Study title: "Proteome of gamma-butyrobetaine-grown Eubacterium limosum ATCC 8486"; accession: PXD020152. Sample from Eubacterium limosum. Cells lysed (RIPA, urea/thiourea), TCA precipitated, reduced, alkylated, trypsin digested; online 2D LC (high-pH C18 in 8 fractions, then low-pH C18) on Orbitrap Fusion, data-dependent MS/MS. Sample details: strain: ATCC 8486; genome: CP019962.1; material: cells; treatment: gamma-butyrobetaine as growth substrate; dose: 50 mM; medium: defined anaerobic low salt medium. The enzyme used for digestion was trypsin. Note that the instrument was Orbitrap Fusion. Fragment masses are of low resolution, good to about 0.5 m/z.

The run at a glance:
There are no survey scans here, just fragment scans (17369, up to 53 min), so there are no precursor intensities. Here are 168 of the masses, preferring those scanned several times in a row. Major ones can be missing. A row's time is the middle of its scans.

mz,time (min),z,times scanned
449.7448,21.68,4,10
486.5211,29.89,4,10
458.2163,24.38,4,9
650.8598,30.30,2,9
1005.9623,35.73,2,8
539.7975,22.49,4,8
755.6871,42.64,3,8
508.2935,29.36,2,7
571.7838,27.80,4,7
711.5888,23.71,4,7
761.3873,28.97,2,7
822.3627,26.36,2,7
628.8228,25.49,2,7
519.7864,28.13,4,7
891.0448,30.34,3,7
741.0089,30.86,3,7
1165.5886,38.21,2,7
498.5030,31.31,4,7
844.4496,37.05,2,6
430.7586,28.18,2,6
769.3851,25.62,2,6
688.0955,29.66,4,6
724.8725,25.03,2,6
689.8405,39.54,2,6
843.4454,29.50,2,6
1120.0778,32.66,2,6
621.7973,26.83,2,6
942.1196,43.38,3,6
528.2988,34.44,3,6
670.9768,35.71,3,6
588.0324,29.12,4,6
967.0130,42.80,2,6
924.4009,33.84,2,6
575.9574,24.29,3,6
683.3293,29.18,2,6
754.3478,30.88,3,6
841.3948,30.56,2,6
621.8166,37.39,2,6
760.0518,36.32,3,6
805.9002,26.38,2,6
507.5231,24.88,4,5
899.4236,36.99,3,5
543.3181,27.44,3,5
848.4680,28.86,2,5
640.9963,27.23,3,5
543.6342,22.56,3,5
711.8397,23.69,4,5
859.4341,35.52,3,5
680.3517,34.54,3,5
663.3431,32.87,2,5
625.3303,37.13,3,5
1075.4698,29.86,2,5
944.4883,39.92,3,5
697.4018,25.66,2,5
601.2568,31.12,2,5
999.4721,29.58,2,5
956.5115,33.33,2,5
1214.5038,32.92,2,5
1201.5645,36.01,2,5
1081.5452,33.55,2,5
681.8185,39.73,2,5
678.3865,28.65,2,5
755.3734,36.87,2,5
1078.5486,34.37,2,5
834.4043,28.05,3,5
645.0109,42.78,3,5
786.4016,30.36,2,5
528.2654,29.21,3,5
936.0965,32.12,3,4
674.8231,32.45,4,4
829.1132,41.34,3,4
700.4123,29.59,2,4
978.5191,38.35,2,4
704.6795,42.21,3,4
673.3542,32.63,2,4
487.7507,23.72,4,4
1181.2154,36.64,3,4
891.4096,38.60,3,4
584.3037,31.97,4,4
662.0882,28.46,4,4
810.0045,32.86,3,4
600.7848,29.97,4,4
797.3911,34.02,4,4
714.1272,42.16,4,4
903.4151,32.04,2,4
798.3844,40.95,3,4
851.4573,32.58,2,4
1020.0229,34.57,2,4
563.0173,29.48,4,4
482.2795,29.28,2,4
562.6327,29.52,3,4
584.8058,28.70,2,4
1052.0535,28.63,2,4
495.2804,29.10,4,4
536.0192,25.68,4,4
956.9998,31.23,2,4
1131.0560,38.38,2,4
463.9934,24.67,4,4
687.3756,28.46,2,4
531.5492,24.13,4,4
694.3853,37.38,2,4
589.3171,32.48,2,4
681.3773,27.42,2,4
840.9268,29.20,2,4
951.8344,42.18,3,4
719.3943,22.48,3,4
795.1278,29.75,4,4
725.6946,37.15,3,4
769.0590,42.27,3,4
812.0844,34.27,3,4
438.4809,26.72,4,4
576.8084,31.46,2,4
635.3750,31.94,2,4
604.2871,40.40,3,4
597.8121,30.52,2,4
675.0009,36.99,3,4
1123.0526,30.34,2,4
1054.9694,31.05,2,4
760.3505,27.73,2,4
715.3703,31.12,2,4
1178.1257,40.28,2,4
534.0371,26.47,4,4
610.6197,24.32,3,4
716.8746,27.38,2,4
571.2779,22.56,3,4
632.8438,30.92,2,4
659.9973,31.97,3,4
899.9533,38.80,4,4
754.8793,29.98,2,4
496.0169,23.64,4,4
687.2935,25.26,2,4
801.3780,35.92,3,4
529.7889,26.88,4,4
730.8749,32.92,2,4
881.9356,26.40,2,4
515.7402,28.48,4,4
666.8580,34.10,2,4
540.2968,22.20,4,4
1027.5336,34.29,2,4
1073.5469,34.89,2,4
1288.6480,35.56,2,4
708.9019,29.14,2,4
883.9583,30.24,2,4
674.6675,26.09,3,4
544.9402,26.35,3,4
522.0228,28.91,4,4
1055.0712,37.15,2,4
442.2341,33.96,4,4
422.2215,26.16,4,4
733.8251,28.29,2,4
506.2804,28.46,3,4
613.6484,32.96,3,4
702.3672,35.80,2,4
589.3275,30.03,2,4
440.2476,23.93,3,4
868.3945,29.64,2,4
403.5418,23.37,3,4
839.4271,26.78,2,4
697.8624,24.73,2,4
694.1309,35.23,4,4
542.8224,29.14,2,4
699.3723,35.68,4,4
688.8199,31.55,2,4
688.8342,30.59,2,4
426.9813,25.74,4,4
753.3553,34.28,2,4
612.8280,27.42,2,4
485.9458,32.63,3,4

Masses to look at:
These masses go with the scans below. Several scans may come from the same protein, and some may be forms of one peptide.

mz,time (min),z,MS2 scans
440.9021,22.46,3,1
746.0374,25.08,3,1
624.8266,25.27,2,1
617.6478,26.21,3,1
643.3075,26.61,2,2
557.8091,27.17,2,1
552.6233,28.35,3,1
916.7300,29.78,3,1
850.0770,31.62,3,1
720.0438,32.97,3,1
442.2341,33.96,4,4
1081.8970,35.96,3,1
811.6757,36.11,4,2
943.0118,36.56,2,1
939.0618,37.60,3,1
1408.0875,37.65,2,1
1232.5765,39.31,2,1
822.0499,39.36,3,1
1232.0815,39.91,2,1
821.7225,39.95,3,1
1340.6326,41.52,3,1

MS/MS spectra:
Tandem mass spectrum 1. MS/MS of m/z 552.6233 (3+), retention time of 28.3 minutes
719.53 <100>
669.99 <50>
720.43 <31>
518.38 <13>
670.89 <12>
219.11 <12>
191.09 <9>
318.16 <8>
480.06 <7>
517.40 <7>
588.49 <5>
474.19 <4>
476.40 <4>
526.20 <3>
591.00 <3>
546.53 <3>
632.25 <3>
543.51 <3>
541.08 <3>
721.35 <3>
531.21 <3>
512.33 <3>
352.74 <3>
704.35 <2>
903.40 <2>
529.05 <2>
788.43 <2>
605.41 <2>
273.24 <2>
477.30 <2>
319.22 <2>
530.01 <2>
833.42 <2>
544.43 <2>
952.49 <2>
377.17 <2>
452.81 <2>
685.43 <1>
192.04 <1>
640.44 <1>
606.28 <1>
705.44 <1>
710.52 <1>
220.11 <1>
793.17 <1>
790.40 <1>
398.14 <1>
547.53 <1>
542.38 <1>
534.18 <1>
Peak labels: 476.40 [y4+]; 605.41 [y5+]; 704.35 [y6+]; 352.74 [y6++]; 588.49 [y10++]; 669.99 [y11++]; 719.53 [y12++]; 480.06 [y12+++]; 529.05 [y13+++]; 219.11 [b2+]; 318.16 [b3+]; 526.20 [b9++]; 591.00 [b10++]; 517.40 [b9-H2O++]; 191.09 [a2+]; 705.44 [y6+ iso1]
Peptide: AFVYDKVEVEVTEK
Confidence: very strong

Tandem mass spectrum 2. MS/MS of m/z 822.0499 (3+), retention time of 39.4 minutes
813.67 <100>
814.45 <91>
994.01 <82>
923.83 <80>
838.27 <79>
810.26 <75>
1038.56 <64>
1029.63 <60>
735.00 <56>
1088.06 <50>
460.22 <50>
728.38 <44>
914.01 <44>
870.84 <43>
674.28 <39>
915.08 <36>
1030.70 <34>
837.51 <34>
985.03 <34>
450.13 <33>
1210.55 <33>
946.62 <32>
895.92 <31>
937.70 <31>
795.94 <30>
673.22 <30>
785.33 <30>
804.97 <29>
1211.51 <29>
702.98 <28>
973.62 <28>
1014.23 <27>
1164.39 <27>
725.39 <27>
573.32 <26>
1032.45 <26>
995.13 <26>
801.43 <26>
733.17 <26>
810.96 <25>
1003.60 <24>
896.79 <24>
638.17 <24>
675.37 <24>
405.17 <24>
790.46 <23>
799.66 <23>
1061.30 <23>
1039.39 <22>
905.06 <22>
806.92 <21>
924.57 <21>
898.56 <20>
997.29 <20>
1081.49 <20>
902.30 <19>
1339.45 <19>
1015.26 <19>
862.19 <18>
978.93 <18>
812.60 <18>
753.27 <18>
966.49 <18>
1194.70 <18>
Peak labels: 460.22 [y4+]; 573.32 [y5+]; 674.28 [y6+]; 837.51 [y7+]; 966.49 [y8+]; 735.00 [y12++]; 785.33 [y13++]; 813.67 [y14++]; 870.84 [y15++]; 914.01 [y16++]; 1061.30 [y18++]; 638.17 [b5+]; 725.39 [b6+]; 838.27 [b7+]; 895.92 [b15++]; 946.62 [b16++]; 1038.56 [b18++]; 1088.06 [b19++]; 905.06 [y16-H2O++]; 994.01 [b17-H2O++]; 1029.63 [b18-H2O++]
Peptide: EVDFFSIGTNDLC(cam)Q(deam)YTLAVDR
Confidence: weak
Other contenders: EVDFFSIGTN(deam)DLC(cam)QYTLAVDR (weak)
The doubt is over which residue is modified.

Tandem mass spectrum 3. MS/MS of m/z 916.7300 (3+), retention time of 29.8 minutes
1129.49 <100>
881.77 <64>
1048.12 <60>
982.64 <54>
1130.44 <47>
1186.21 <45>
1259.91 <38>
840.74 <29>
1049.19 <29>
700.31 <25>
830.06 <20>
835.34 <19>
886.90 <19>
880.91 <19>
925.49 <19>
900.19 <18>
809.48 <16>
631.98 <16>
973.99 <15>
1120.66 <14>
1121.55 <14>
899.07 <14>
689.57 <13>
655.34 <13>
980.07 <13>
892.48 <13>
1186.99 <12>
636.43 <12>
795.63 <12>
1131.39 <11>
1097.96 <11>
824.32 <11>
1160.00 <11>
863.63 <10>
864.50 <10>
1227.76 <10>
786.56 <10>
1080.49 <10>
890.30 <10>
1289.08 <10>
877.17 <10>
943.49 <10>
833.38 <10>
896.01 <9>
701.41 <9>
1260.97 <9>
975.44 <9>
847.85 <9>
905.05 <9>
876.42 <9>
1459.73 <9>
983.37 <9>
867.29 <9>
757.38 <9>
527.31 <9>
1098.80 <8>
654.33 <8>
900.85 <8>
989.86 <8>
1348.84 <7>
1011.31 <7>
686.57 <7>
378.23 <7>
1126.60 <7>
Peak labels: 700.31 [y11++]; 824.32 [y13++]; 881.77 [y14++]; 925.49 [y15++]; 982.64 [y16++]; 1048.12 [y17++]; 1129.49 [y18++]; 1186.21 [y19++]; 1259.91 [y20++]; 378.23 [b3+]; 654.33 [b5+]; 757.38 [a6+]; 655.34 [y5-H2O+ or y16+++]
Peptide: TEFLYMNSDTM(ox)PDEEKQYEAYK
Confidence: strong

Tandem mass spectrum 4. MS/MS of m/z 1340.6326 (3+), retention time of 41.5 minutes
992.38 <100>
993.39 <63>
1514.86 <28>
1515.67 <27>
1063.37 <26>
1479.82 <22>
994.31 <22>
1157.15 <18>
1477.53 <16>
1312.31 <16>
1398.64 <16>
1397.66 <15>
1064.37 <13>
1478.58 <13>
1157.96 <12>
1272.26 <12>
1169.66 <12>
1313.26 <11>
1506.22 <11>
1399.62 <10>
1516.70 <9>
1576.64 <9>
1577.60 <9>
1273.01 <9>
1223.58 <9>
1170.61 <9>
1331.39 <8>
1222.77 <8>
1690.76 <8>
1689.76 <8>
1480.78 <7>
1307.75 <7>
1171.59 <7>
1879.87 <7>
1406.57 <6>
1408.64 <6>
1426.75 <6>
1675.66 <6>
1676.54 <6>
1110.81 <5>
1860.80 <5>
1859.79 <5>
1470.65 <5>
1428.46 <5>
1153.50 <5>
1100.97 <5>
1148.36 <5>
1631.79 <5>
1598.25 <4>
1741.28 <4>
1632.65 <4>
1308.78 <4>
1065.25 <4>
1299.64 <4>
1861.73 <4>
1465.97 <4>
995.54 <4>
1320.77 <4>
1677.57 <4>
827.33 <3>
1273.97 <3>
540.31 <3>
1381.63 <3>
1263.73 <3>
Peak labels: 992.38 [y9+]; 1063.37 [y10+]; 1406.57 [y13+]; 1477.53 [y14+]; 1576.64 [y15+]; 1689.76 [y16+]; 1312.31 [y24++]; 540.31 [b5+]; 827.33 [b8+]; 1169.66 [b11+]; 1397.66 [b13+]; 1222.77 [b22++]; 1272.26 [b23++]; 1307.75 [b24++]; 1514.86 [b28++]; 1879.87 [b35++]; 1157.15 [b21-H2O++]; 1506.22 [b28-H2O++ or b28-NH3++]; 993.39 [y9+ iso1]; 1064.37 [y10+ iso1]; 1170.61 [b11+ iso1]; 1398.64 [b13+ iso1]; 1478.58 [y14+ iso1]; 1577.60 [y15+ iso1]; 1690.76 [y16+ iso1]
Peptide: VLNNVMGVENVDISC(cam)LDEDTIIVADDLAPSDTAQMDK
Confidence: strong

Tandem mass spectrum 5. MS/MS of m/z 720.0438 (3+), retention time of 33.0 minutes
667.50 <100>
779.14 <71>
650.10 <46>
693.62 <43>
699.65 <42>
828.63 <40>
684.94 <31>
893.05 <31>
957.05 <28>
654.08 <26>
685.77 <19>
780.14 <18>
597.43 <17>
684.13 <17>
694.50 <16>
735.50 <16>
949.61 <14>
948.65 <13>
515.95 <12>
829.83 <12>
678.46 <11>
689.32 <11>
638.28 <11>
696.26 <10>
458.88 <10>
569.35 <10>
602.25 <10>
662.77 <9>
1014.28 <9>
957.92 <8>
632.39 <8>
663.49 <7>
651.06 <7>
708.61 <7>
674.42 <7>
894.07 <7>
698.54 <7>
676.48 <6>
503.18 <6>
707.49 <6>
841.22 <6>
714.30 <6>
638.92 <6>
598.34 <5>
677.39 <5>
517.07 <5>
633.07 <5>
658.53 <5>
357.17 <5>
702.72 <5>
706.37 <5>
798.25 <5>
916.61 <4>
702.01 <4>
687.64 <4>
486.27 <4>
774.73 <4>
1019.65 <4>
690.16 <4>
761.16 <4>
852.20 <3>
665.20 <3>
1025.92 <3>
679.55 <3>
Peak labels: 569.35 [y5+]; 706.37 [y6+]; 916.61 [y8+]; 458.88 [y8++]; 515.95 [y9++]; 597.43 [y10++]; 654.08 [y11++]; 735.50 [y12++]; 779.14 [y13++]; 828.63 [y14++]; 893.05 [y15++]; 957.05 [y16++]; 1014.28 [y17++]; 503.18 [b4+]; 602.25 [b5+]; 689.32 [b6+]; 357.17 [b3-NH3+]; 690.16 [b6+ iso1]
Peptide: MNQEVSYLYNPLHPAILR
Confidence: very strong

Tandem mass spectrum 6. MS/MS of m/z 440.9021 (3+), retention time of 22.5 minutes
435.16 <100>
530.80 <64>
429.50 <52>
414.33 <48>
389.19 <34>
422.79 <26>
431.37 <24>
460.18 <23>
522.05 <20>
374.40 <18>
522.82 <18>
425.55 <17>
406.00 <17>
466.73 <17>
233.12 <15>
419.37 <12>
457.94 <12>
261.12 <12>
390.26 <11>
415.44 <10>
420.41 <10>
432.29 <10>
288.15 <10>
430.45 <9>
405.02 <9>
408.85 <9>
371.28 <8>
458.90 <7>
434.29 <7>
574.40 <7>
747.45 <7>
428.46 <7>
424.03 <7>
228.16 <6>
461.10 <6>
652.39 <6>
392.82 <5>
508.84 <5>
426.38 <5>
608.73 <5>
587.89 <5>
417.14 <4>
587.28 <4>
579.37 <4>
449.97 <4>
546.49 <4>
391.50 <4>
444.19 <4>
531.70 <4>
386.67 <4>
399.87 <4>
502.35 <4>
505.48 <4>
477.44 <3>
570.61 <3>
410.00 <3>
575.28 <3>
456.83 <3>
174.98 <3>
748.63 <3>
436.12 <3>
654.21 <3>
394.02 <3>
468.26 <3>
Peak labels: 174.98 [y1+]; 288.15 [y2+]; 460.18 [y4+]; 530.80 [y9++]; 587.28 [y10++]; 261.12 [b2+]; 747.45 [b6+]; 374.40 [b6++]; 431.37 [b7++]; 233.12 [a2+]; 371.28 [b3-H2O+ or y3-H2O+]; 389.19 [y3+ or b3+]; 466.73 [y8++ or b8++]; 435.16 [p-H2O+++]; 461.10 [y4+ iso1]; 748.63 [b6+ iso1]
Peptide: FLKENDNATIR
Confidence: very strong

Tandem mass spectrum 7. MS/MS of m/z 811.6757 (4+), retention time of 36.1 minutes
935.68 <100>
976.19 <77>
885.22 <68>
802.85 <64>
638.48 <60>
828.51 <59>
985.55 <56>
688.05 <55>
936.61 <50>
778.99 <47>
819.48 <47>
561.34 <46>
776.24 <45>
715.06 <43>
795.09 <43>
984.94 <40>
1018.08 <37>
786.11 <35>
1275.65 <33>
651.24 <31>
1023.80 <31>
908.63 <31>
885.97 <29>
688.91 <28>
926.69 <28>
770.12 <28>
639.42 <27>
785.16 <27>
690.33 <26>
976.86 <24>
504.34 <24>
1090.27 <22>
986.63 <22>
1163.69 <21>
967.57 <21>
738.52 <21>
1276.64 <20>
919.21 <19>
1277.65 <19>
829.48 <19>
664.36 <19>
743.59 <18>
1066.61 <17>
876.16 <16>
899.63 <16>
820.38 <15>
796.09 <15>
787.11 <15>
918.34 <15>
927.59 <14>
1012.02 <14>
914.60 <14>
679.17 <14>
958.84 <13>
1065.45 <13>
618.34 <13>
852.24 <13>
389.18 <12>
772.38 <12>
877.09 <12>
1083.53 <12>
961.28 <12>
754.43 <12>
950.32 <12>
Peak labels: 389.18 [y3+]; 504.34 [y4+]; 561.34 [y5+]; 690.33 [y6+]; 819.48 [y7+]; 918.34 [y8+]; 1065.45 [y9+]; 1275.65 [y11+]; 638.48 [y11++]; 738.52 [y13++]; 795.09 [y14++]; 908.63 [y17++]; 1023.80 [y19++]; 664.36 [b14++]; 715.06 [b15++]; 743.59 [b16++]; 778.99 [b17++]; 828.51 [b18++]; 885.22 [b19++]; 935.68 [b20++]; 984.94 [b21++]; 1090.27 [b23++]; 1163.69 [b24++]; 770.12 [b17-H2O++]; 876.16 [b19-H2O++]; 926.69 [b20-H2O++]; 688.05 [y12++ or b8+]; 967.57 [b11-NH3+ or y28+++]; 820.38 [y7+ iso1]; 1276.64 [y11+ iso1]
Peptide: GDTATGANKPATLETGAVITVPLFVEEGDTIR
Confidence: very strong

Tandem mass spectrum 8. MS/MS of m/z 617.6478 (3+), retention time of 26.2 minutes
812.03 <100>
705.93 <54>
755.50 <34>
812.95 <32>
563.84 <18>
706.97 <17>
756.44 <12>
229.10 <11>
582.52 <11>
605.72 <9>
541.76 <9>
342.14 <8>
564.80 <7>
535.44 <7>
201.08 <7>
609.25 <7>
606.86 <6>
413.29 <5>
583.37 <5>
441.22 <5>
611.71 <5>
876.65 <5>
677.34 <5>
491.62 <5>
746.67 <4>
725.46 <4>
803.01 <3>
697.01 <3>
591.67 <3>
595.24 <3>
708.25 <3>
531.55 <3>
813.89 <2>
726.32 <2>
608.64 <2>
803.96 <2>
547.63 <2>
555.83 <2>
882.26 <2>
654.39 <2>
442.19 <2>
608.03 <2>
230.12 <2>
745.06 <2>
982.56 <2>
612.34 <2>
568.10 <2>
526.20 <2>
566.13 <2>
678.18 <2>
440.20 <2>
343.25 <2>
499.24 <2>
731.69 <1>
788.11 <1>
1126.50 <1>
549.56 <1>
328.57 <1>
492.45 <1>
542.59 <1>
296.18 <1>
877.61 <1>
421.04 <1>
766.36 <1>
Peak labels: 491.62 [y9++]; 535.44 [y10++]; 563.84 [y11++]; 677.34 [y13++]; 705.93 [y14++]; 755.50 [y15++]; 812.03 [y16++]; 541.76 [y16+++]; 876.65 [y17++]; 229.10 [b2+]; 342.14 [b3+]; 441.22 [b4+]; 725.46 [b7+]; 803.01 [y16-H2O++]; 595.24 [b6-NH3+]; 201.08 [a2+]; 413.29 [a4+]; 442.19 [b4+ iso1]
Peptide: VELVGNIGSPNDTDGVHK
Confidence: very strong

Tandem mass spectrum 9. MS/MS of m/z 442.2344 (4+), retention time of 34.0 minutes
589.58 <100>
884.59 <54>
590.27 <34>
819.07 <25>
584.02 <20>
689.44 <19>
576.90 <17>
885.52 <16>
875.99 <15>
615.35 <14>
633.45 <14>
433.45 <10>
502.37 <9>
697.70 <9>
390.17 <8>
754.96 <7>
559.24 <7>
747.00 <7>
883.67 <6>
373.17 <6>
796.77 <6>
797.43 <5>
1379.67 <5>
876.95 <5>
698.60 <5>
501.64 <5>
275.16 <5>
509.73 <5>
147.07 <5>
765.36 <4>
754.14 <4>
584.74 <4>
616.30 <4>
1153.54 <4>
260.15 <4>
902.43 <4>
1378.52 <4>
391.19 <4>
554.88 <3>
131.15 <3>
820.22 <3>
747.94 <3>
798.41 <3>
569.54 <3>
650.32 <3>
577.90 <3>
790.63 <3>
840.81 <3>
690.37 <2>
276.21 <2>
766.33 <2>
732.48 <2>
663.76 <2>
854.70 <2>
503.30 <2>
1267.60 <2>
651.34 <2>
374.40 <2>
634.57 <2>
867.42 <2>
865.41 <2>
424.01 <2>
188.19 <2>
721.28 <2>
Peak labels: 147.07 [y1+]; 697.70 [y11++]; 754.96 [y12++]; 373.17 [b4+]; 633.45 [b6+]; 689.44 [b12++]; 502.37 [b5-H2O+]; 503.30 [b5-H2O+ iso1]; 634.57 [b6+ iso1]
Peptide: AVSDFLDHIHLELEK
Confidence: very strong

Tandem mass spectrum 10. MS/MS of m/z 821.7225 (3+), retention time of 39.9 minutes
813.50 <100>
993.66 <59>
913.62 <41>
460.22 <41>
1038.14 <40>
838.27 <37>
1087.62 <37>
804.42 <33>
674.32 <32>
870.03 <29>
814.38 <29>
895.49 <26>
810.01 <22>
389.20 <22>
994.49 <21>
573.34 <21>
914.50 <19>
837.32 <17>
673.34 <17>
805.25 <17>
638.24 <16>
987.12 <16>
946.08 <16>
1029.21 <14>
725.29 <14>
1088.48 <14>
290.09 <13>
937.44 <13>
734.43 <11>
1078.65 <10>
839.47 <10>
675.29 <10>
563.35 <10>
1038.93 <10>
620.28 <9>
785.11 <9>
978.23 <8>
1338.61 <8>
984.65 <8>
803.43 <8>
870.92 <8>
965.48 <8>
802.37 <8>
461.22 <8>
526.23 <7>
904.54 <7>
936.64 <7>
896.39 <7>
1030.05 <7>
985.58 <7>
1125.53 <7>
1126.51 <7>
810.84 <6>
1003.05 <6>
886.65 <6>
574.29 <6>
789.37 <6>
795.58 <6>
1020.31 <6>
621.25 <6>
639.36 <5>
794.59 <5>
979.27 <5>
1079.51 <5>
Peak labels: 290.09 [y2+]; 389.20 [y3+]; 460.22 [y4+]; 573.34 [y5+]; 674.32 [y6+]; 837.32 [y7+]; 965.48 [y8+]; 1125.53 [y9+]; 563.35 [y9++]; 734.43 [y12++]; 785.11 [y13++]; 813.50 [y14++]; 870.03 [y15++]; 913.62 [y16++]; 987.12 [y17++]; 638.24 [b5+]; 725.29 [b6+]; 838.27 [b7+]; 1338.61 [b12+]; 946.08 [b16++]; 1038.14 [b18++]; 1087.62 [b19++]; 804.42 [y14-H2O++]; 904.54 [y16-H2O++]; 993.66 [b17-H2O++]; 1029.21 [b18-H2O++]; 1078.65 [b19-H2O++]; 620.28 [b5-H2O+ or y10++]; 895.49 [b8+ or b15++]; 461.22 [y4+ iso1]; 574.29 [y5+ iso1]; 639.36 [b5+ iso1]; 675.29 [y6+ iso1]; 839.47 [b7+ iso1]
Peptide: EVDFFSIGTNDLC(cam)QYTLAVDR
Confidence: very strong

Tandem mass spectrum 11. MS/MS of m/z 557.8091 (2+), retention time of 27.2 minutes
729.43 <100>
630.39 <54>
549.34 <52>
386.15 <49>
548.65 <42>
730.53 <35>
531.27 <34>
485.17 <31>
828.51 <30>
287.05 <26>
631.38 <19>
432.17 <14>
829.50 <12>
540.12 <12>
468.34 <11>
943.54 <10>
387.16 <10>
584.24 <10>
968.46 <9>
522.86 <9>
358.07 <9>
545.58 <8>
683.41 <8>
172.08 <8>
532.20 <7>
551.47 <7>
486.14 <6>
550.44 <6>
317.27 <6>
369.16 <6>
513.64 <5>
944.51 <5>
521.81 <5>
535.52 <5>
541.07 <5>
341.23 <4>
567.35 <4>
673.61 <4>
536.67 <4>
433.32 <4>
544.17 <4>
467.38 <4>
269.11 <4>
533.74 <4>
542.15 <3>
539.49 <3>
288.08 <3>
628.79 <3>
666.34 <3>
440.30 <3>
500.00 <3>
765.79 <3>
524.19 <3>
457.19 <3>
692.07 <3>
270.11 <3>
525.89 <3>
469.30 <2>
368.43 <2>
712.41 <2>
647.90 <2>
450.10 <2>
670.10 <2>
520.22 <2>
Peak labels: 317.27 [y3+]; 432.17 [y4+]; 531.27 [y5+]; 630.39 [y6+]; 729.43 [y7+]; 828.51 [y8+]; 943.54 [y9+]; 172.08 [b2+]; 287.05 [b3+]; 386.15 [b4+]; 485.17 [b5+]; 584.24 [b6+]; 683.41 [b7+]; 968.46 [b10+]; 712.41 [y7-NH3+]; 269.11 [b3-H2O+]; 369.16 [b4-NH3+]; 468.34 [b5-NH3+]; 567.35 [b6-NH3+]; 666.34 [b7-NH3+]; 358.07 [a4+]; 457.19 [a5+]; 548.65 [p-H2O++]; 387.16 [b4+ iso1]; 433.32 [y4+ iso1]; 469.30 [b5-NH3+ iso1]; 486.14 [b5+ iso1]; 532.20 [y5+ iso1]; 631.38 [y6+ iso1]; 730.53 [y7+ iso1]; 829.50 [y8+ iso1]; 944.51 [y9+ iso1]
Peptide: NGDVVVVDGLK
Confidence: very strong

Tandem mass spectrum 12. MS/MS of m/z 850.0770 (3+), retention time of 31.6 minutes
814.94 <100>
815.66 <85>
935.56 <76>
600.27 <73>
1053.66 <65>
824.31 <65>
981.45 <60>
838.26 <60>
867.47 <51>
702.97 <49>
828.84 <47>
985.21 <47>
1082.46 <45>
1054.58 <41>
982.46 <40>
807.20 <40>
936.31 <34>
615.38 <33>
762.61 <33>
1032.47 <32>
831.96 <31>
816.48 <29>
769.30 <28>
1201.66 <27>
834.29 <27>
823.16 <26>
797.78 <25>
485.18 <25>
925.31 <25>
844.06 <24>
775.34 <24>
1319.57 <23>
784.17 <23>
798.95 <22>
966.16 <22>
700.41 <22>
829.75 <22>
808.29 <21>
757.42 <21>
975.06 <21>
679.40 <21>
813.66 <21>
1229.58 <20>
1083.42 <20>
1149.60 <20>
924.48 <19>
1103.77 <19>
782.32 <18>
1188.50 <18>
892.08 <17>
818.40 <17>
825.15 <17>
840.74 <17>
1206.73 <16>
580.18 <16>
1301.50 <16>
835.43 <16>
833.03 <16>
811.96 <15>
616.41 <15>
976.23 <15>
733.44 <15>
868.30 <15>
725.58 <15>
Peak labels: no ion series assigned
Peptide: unknown

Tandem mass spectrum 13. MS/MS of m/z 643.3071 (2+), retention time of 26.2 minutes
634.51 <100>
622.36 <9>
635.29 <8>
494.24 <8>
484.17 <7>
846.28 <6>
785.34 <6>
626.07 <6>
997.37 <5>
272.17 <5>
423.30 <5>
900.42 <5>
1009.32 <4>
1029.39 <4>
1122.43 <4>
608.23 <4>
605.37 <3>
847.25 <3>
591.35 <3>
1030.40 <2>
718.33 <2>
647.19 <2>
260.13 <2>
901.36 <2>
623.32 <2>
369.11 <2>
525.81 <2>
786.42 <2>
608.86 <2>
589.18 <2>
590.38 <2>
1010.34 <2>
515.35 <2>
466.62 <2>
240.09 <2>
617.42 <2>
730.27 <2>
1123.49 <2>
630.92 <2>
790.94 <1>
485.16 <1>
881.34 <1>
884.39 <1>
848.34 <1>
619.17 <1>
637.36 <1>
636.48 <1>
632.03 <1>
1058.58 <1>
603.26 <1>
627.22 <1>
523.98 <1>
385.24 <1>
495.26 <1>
Peak labels: 260.13 [y2+]; 423.30 [y3+]; 494.24 [y4+]; 622.36 [y5+]; 785.34 [y6+]; 900.42 [y7+]; 1029.39 [y8+]; 605.37 [y5-NH3+]; 369.11 [b3-NH3+]; 484.17 [b4-NH3+]; 647.19 [b5-NH3+]; 846.28 [b7-NH3+]; 1009.32 [b8-NH3+]; 1122.43 [b9-NH3+]; 634.51 [p-H2O++]; 485.16 [b4-NH3+ iso1]; 495.26 [y4+ iso1]; 623.32 [y5+ iso1]; 786.42 [y6+ iso1]; 847.25 [b7-NH3+ iso1]; 901.36 [y7+ iso1]; 1010.34 [b8-NH3+ iso1]; 1030.40 [y8+ iso1]; 1123.49 [b9-NH3+ iso1]
Peptide: QQEDYQAYIK
Confidence: very strong

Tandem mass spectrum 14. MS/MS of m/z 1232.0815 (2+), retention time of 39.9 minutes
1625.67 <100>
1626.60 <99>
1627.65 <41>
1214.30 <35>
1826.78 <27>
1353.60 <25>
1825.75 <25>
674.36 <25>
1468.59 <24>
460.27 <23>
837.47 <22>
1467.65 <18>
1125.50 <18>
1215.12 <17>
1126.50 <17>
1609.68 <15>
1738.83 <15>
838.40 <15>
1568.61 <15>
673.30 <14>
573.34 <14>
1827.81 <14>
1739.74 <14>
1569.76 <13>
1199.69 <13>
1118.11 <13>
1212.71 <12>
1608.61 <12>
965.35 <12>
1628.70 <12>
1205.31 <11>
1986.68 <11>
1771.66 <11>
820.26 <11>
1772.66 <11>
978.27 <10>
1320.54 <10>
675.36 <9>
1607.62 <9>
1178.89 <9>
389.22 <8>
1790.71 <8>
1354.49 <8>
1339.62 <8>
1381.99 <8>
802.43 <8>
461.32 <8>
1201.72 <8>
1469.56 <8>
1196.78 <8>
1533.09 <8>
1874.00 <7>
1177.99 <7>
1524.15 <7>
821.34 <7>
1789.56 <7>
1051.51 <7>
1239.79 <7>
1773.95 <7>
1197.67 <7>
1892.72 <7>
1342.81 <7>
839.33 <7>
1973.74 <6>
Same neutral mass as scan 10, in a different charge state and at about the same time. Shared peaks include that scan's b7+, y3+, y4+, y5+, y6+, y7+, y8+ and y9+.
Peak labels: 389.22 [y3+]; 460.27 [y4+]; 573.34 [y5+]; 674.36 [y6+]; 837.47 [y7+]; 965.35 [y8+]; 1125.50 [y9+]; 1353.60 [y11+]; 1467.65 [y12+]; 1568.61 [y13+]; 1625.67 [y14+]; 1738.83 [y15+]; 1825.75 [y16+]; 1118.11 [y19++]; 838.40 [b7+]; 1607.62 [y14-H2O+]; 1051.51 [y18-H2O++]; 820.26 [b7-H2O+]; 1320.54 [b12-H2O+]; 1609.68 [b14-NH3+]; 1771.66 [b15-H2O+]; 1608.61 [b14-H2O+ or y14-NH3+]; 461.32 [y4+ iso1]; 675.36 [y6+ iso1]; 839.33 [b7+ iso1]; 1354.49 [y11+ iso1]; 1569.76 [y13+ iso1]; 1739.74 [y15+ iso1]; 1772.66 [b15-H2O+ iso1]; 1826.78 [y16+ iso1]
Peptide: EVDFFSIGTNDLC(cam)QYTLAVDR
Confidence: very strong

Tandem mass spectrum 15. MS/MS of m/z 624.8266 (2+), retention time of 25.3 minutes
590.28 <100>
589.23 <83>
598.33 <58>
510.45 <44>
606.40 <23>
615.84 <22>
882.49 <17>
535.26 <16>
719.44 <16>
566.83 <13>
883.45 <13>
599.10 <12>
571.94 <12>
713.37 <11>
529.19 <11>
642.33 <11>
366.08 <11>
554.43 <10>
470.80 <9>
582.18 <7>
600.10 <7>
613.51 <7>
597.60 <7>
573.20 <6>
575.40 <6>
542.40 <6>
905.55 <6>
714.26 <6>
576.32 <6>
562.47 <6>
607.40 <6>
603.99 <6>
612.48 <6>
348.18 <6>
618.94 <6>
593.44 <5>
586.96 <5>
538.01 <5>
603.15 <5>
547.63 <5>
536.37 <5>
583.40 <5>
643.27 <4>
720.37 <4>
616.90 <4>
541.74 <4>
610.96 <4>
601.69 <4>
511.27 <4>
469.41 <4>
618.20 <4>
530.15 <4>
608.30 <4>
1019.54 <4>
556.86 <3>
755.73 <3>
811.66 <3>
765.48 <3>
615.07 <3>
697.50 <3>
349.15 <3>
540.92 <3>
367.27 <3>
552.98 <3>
Peak labels: 535.26 [y4+]; 606.40 [y5+]; 719.44 [y6+]; 882.49 [y7+]; 1019.54 [y8+]; 510.45 [y8++]; 566.83 [y9++]; 366.08 [b3+]; 529.19 [b4+]; 642.33 [b5+]; 713.37 [b6+]; 348.18 [b3-H2O+]; 367.27 [b3+ iso1]; 530.15 [b4+ iso1]; 536.37 [y4+ iso1]; 607.40 [y5+ iso1]; 643.27 [b5+ iso1]; 714.26 [b6+ iso1]; 720.37 [y6+ iso1]; 883.45 [y7+ iso1]
Peptide: DIHYIAPYQK selected as M+1
Confidence: strong

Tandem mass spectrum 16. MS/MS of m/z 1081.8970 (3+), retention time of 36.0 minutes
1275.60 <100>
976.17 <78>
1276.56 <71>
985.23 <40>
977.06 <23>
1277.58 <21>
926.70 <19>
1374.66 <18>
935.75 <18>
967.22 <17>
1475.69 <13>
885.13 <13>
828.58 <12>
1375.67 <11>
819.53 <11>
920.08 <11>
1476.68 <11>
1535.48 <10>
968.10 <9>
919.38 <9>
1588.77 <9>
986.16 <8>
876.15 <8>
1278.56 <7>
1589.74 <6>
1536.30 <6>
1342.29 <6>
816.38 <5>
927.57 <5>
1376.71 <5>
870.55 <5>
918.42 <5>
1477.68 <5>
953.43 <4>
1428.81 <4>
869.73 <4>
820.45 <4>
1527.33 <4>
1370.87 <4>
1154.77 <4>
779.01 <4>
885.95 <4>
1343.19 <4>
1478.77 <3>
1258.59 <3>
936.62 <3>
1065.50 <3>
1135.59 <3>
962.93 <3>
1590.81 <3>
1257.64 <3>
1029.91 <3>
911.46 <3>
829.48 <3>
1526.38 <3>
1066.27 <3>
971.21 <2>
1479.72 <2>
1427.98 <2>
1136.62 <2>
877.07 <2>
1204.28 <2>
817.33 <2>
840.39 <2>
The same neutral mass as scan 7, in a different charge state and at about the same time. Shared peaks include scan 7's b17++, b18++, b19++, b20++, b21++, y8+, y9+ and y11+.
Peak labels: 918.42 [y8+]; 1065.50 [y9+]; 1275.60 [y11+]; 1374.66 [y12+]; 1475.69 [y13+]; 1588.77 [y14+]; 967.22 [y28+++]; 816.38 [b9+]; 779.01 [b17++]; 828.58 [b18++]; 885.13 [b19++]; 935.75 [b20++]; 985.23 [b21++]; 1342.29 [b27++]; 1535.48 [b31++]; 1257.64 [y11-H2O+]; 1258.59 [y11-NH3+]; 819.53 [b18-H2O++]; 926.70 [b20-H2O++]; 976.17 [b21-H2O++]; 817.33 [b9+ iso1]; 1276.56 [y11+ iso1]; 1375.67 [y12+ iso1]; 1476.68 [y13+ iso1]; 1589.74 [y14+ iso1]
Peptide: GDTATGANKPATLETGAVITVPLFVEEGDTIR
Confidence: very strong

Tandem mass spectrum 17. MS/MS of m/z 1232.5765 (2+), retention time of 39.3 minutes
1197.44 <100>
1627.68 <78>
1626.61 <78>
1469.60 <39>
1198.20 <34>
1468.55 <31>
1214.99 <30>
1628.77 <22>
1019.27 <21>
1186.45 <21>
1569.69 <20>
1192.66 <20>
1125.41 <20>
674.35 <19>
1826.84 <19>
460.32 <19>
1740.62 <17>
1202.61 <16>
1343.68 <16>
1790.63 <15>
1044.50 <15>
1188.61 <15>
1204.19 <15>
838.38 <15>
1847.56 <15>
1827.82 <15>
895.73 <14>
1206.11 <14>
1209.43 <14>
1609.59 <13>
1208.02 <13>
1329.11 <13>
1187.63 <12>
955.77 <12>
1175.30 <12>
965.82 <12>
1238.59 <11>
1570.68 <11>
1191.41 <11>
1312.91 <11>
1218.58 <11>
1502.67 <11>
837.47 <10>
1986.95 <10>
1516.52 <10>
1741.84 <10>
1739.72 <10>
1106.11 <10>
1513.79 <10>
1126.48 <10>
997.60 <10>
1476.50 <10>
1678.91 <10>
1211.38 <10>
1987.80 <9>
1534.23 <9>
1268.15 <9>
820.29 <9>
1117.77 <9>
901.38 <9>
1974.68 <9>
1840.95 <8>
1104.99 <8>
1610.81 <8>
Against scan 14, this peptide measures about 0.99 Da heavier. Recurring here: that scan's b7+, y4+, y6+, y7+ and y9+.
Peak labels: 460.32 [y4+]; 674.35 [y6+]; 837.47 [y7+]; 1125.41 [y9+]; 1238.59 [y10+]; 1468.55 [y12+]; 1569.69 [y13+]; 1626.61 [y14+]; 1739.72 [y15+]; 1826.84 [y16+]; 838.38 [b7+]; 1790.63 [b15+]; 820.29 [b7-H2O+]; 1209.43 [b11-NH3+]; 1986.95 [b17-H2O+]; 1609.59 [b14-H2O+ or y14-NH3+]; 1126.48 [y9+ iso1]; 1570.68 [y13+ iso1]; 1827.82 [y16+ iso1]
Peptide: EVDFFSIGTN(deam)DLC(cam)QYTLAVDR
Confidence: strong

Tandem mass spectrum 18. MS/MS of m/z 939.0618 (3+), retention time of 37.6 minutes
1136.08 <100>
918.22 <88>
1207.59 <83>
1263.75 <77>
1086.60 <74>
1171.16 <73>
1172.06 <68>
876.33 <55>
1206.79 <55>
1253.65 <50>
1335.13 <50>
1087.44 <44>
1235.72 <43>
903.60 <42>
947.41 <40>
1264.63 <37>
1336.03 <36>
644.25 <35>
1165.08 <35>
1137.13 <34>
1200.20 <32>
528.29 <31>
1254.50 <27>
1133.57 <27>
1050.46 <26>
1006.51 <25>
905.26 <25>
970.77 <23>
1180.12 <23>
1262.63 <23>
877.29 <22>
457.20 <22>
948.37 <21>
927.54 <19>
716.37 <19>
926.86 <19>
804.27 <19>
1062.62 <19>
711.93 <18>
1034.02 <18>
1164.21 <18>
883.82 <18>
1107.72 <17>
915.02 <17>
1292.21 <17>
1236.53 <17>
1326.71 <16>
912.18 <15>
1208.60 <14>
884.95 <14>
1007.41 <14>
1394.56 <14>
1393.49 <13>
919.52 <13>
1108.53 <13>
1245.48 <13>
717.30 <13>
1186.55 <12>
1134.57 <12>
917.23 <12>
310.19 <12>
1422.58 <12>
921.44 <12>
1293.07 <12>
Peak labels: 310.19 [y2+]; 457.20 [y3+]; 528.29 [y4+]; 716.37 [y6+]; 876.33 [y7+]; 947.41 [y8+]; 1133.57 [y9+]; 1262.63 [y10+]; 1422.58 [y11+]; 711.93 [y11++]; 883.82 [y14++]; 1006.51 [y16++]; 1086.60 [y17++]; 1186.55 [y19++]; 644.25 [b6+]; 1393.49 [b12+]; 1050.46 [b17++]; 1180.12 [b20++]; 1253.65 [b21++]; 1335.13 [b22++]; 1245.48 [y10-NH3+]; 1171.16 [b20-H2O++]; 804.27 [b7+ or y13++]; 877.29 [y7+ iso1]; 948.37 [y8+ iso1]; 1134.57 [y9+ iso1]; 1394.56 [b12+ iso1]
Peptide: VTDQSLC(cam)MNC(cam)LAC(cam)EWAC(cam)STAFYK
Confidence: very strong

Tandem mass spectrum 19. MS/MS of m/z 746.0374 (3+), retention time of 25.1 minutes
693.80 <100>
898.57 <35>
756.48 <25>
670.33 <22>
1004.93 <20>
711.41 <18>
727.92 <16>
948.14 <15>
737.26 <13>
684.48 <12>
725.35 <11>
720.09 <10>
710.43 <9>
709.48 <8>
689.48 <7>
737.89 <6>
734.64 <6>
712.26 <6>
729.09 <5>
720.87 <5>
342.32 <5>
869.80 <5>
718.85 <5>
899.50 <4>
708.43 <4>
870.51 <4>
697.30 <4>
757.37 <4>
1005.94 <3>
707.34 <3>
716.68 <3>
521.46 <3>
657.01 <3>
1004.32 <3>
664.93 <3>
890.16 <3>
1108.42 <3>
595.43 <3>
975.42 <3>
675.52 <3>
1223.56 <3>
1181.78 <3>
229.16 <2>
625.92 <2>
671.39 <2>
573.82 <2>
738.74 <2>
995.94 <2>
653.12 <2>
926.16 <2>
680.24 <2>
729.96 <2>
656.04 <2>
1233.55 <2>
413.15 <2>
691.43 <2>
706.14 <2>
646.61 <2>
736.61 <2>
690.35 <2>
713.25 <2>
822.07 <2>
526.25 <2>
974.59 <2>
Relative to scan 8, this peptide measures about 385.17 Da heavier. Recurring here: that scan's b2+, b3+ and b7+. Moved by the same mass, divided by the ion's charge: scan 8's y9++ to 684.48 (y13++ here), y10++ to 727.92 (y14++ here), y11++ to 756.48 (y15++ here), y14++ to 898.57 (y18++ here), y15++ to 948.14 (y19++ here).
Peak labels: 684.48 [y13++]; 727.92 [y14++]; 756.48 [y15++]; 898.57 [y18++]; 948.14 [y19++]; 1004.93 [y20++]; 670.33 [y20+++]; 229.16 [b2+]; 342.32 [b3+]; 725.35 [b7+]; 595.43 [b6-NH3+]; 708.43 [b7-NH3+]
Peptide: VELVGNIGSPNDTDGVHKN(deam)GGR
Confidence: strong

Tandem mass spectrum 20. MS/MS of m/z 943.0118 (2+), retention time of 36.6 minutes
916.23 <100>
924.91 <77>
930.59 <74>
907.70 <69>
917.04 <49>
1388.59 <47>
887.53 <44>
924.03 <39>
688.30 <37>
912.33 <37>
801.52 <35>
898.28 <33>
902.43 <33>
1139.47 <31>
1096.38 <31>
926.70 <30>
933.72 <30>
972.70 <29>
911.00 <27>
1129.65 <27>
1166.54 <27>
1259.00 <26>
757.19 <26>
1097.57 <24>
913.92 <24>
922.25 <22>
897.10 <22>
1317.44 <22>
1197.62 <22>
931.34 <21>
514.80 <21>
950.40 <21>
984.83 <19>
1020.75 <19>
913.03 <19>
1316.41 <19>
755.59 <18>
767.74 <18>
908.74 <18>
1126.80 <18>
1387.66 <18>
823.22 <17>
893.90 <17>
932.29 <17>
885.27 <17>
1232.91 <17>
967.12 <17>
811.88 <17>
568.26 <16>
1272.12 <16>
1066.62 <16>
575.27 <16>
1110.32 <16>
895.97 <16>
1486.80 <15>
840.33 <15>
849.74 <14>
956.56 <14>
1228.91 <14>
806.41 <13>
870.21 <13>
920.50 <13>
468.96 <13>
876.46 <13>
Peak labels: 575.27 [y5+]; 688.30 [y6+]; 801.52 [y7+]; 1129.65 [y10+]; 1387.66 [y12+]; 1486.80 [y13+]; 1197.62 [b11+]; 1066.62 [b10-H2O+]; 933.72 [p-H2O++]
Peptide: TPVTVEEQEAIILDLSK
Confidence: strong

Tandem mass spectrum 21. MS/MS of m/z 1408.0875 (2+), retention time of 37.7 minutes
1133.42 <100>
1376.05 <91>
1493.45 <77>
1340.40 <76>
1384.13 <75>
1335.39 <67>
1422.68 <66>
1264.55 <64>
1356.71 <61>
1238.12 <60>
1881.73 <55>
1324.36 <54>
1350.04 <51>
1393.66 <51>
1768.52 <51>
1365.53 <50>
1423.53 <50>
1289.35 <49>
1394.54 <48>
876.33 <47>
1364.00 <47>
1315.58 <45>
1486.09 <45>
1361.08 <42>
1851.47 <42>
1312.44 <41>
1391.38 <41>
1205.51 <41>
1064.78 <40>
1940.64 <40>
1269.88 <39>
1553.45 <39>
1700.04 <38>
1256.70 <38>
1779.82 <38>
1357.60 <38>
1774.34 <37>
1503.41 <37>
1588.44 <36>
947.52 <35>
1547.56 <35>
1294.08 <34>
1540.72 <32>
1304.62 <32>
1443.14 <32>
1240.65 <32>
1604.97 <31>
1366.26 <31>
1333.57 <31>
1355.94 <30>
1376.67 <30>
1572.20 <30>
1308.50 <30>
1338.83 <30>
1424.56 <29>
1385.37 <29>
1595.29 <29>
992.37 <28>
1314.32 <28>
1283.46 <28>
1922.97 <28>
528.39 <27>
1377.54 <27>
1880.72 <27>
The same neutral mass as scan 18, in a different charge state and at about the same time. Recurring here: scan 18's b12+, y4+, y7+, y8+, y9+ and y11+.
Peak labels: 528.39 [y4+]; 876.33 [y7+]; 947.52 [y8+]; 1133.42 [y9+]; 1422.68 [y11+]; 1493.45 [y12+]; 1880.72 [y15+]; 1308.50 [y21++]; 1393.66 [b12+]; 1553.45 [b13+]; 1394.54 [b12+ iso1]; 1423.53 [y11+ iso1]
Peptide: VTDQSLC(cam)MNC(cam)LAC(cam)EWAC(cam)STAFYK
Confidence: strong

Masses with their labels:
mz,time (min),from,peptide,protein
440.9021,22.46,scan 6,FLKENDNATIR,efp
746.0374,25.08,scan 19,VELVGNIGSPNDTDGVHKN(deam)GGR,ptsP
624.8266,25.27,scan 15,DIHYIAPYQK selected as M+1,-
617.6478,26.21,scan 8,VELVGNIGSPNDTDGVHK,ptsP
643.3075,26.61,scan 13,QQEDYQAYIK,ptsP
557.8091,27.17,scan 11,NGDVVVVDGLK,ptsP
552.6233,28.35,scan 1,AFVYDKVEVEVTEK,ptsP
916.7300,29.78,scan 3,TEFLYMNSDTM(ox)PDEEKQYEAYK,ptsP
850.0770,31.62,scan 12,unlabelled,-
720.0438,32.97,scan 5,MNQEVSYLYNPLHPAILR,ptsP
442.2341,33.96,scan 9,AVSDFLDHIHLELEK,Transcriptional regulator (A0AAC9QQX3)
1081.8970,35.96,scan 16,GDTATGANKPATLETGAVITVPLFVEEGDTIR,efp
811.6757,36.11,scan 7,GDTATGANKPATLETGAVITVPLFVEEGDTIR,efp
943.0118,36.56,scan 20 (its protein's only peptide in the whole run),TPVTVEEQEAIILDLSK,Fe/B12 periplasmic-binding domain-containing protein (A0AAC9QU63) (rests on one peptide)
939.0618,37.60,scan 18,VTDQSLC(cam)MNC(cam)LAC(cam)EWAC(cam)STAFYK,(4Fe-4S)-binding protein (A0AAC9QTM9)
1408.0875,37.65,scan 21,VTDQSLC(cam)MNC(cam)LAC(cam)EWAC(cam)STAFYK,(4Fe-4S)-binding protein (A0AAC9QTM9)
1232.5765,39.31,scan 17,EVDFFSIGTN(deam)DLC(cam)QYTLAVDR,ptsP
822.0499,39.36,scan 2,EVDFFSIGTNDLC(cam)Q(deam)YTLAVDR (site uncertain),ptsP
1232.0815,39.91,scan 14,EVDFFSIGTNDLC(cam)QYTLAVDR,ptsP
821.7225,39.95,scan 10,EVDFFSIGTNDLC(cam)QYTLAVDR,ptsP
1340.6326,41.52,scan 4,VLNNVMGVENVDISC(cam)LDEDTIIVADDLAPSDTAQMDK,ptsP

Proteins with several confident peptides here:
- Scans 1, 2, 3, 4, 5, 8, 10, 11, 13, 14, 17 and 19: 9 peptides of Phosphoenolpyruvate-protein phosphotransferase (ptsP, A0AAC9QV29). These scans cover residues 17-30, 136-172, 213-223, 241-250, 268-289, 296-317 and 444-482 of its 577 residues.
- Scans 6, 7 and 16: 2 peptides of Elongation factor P (efp, A0AAC9QU78). These scans cover residues 104-114 and 142-173 of its 185 residues.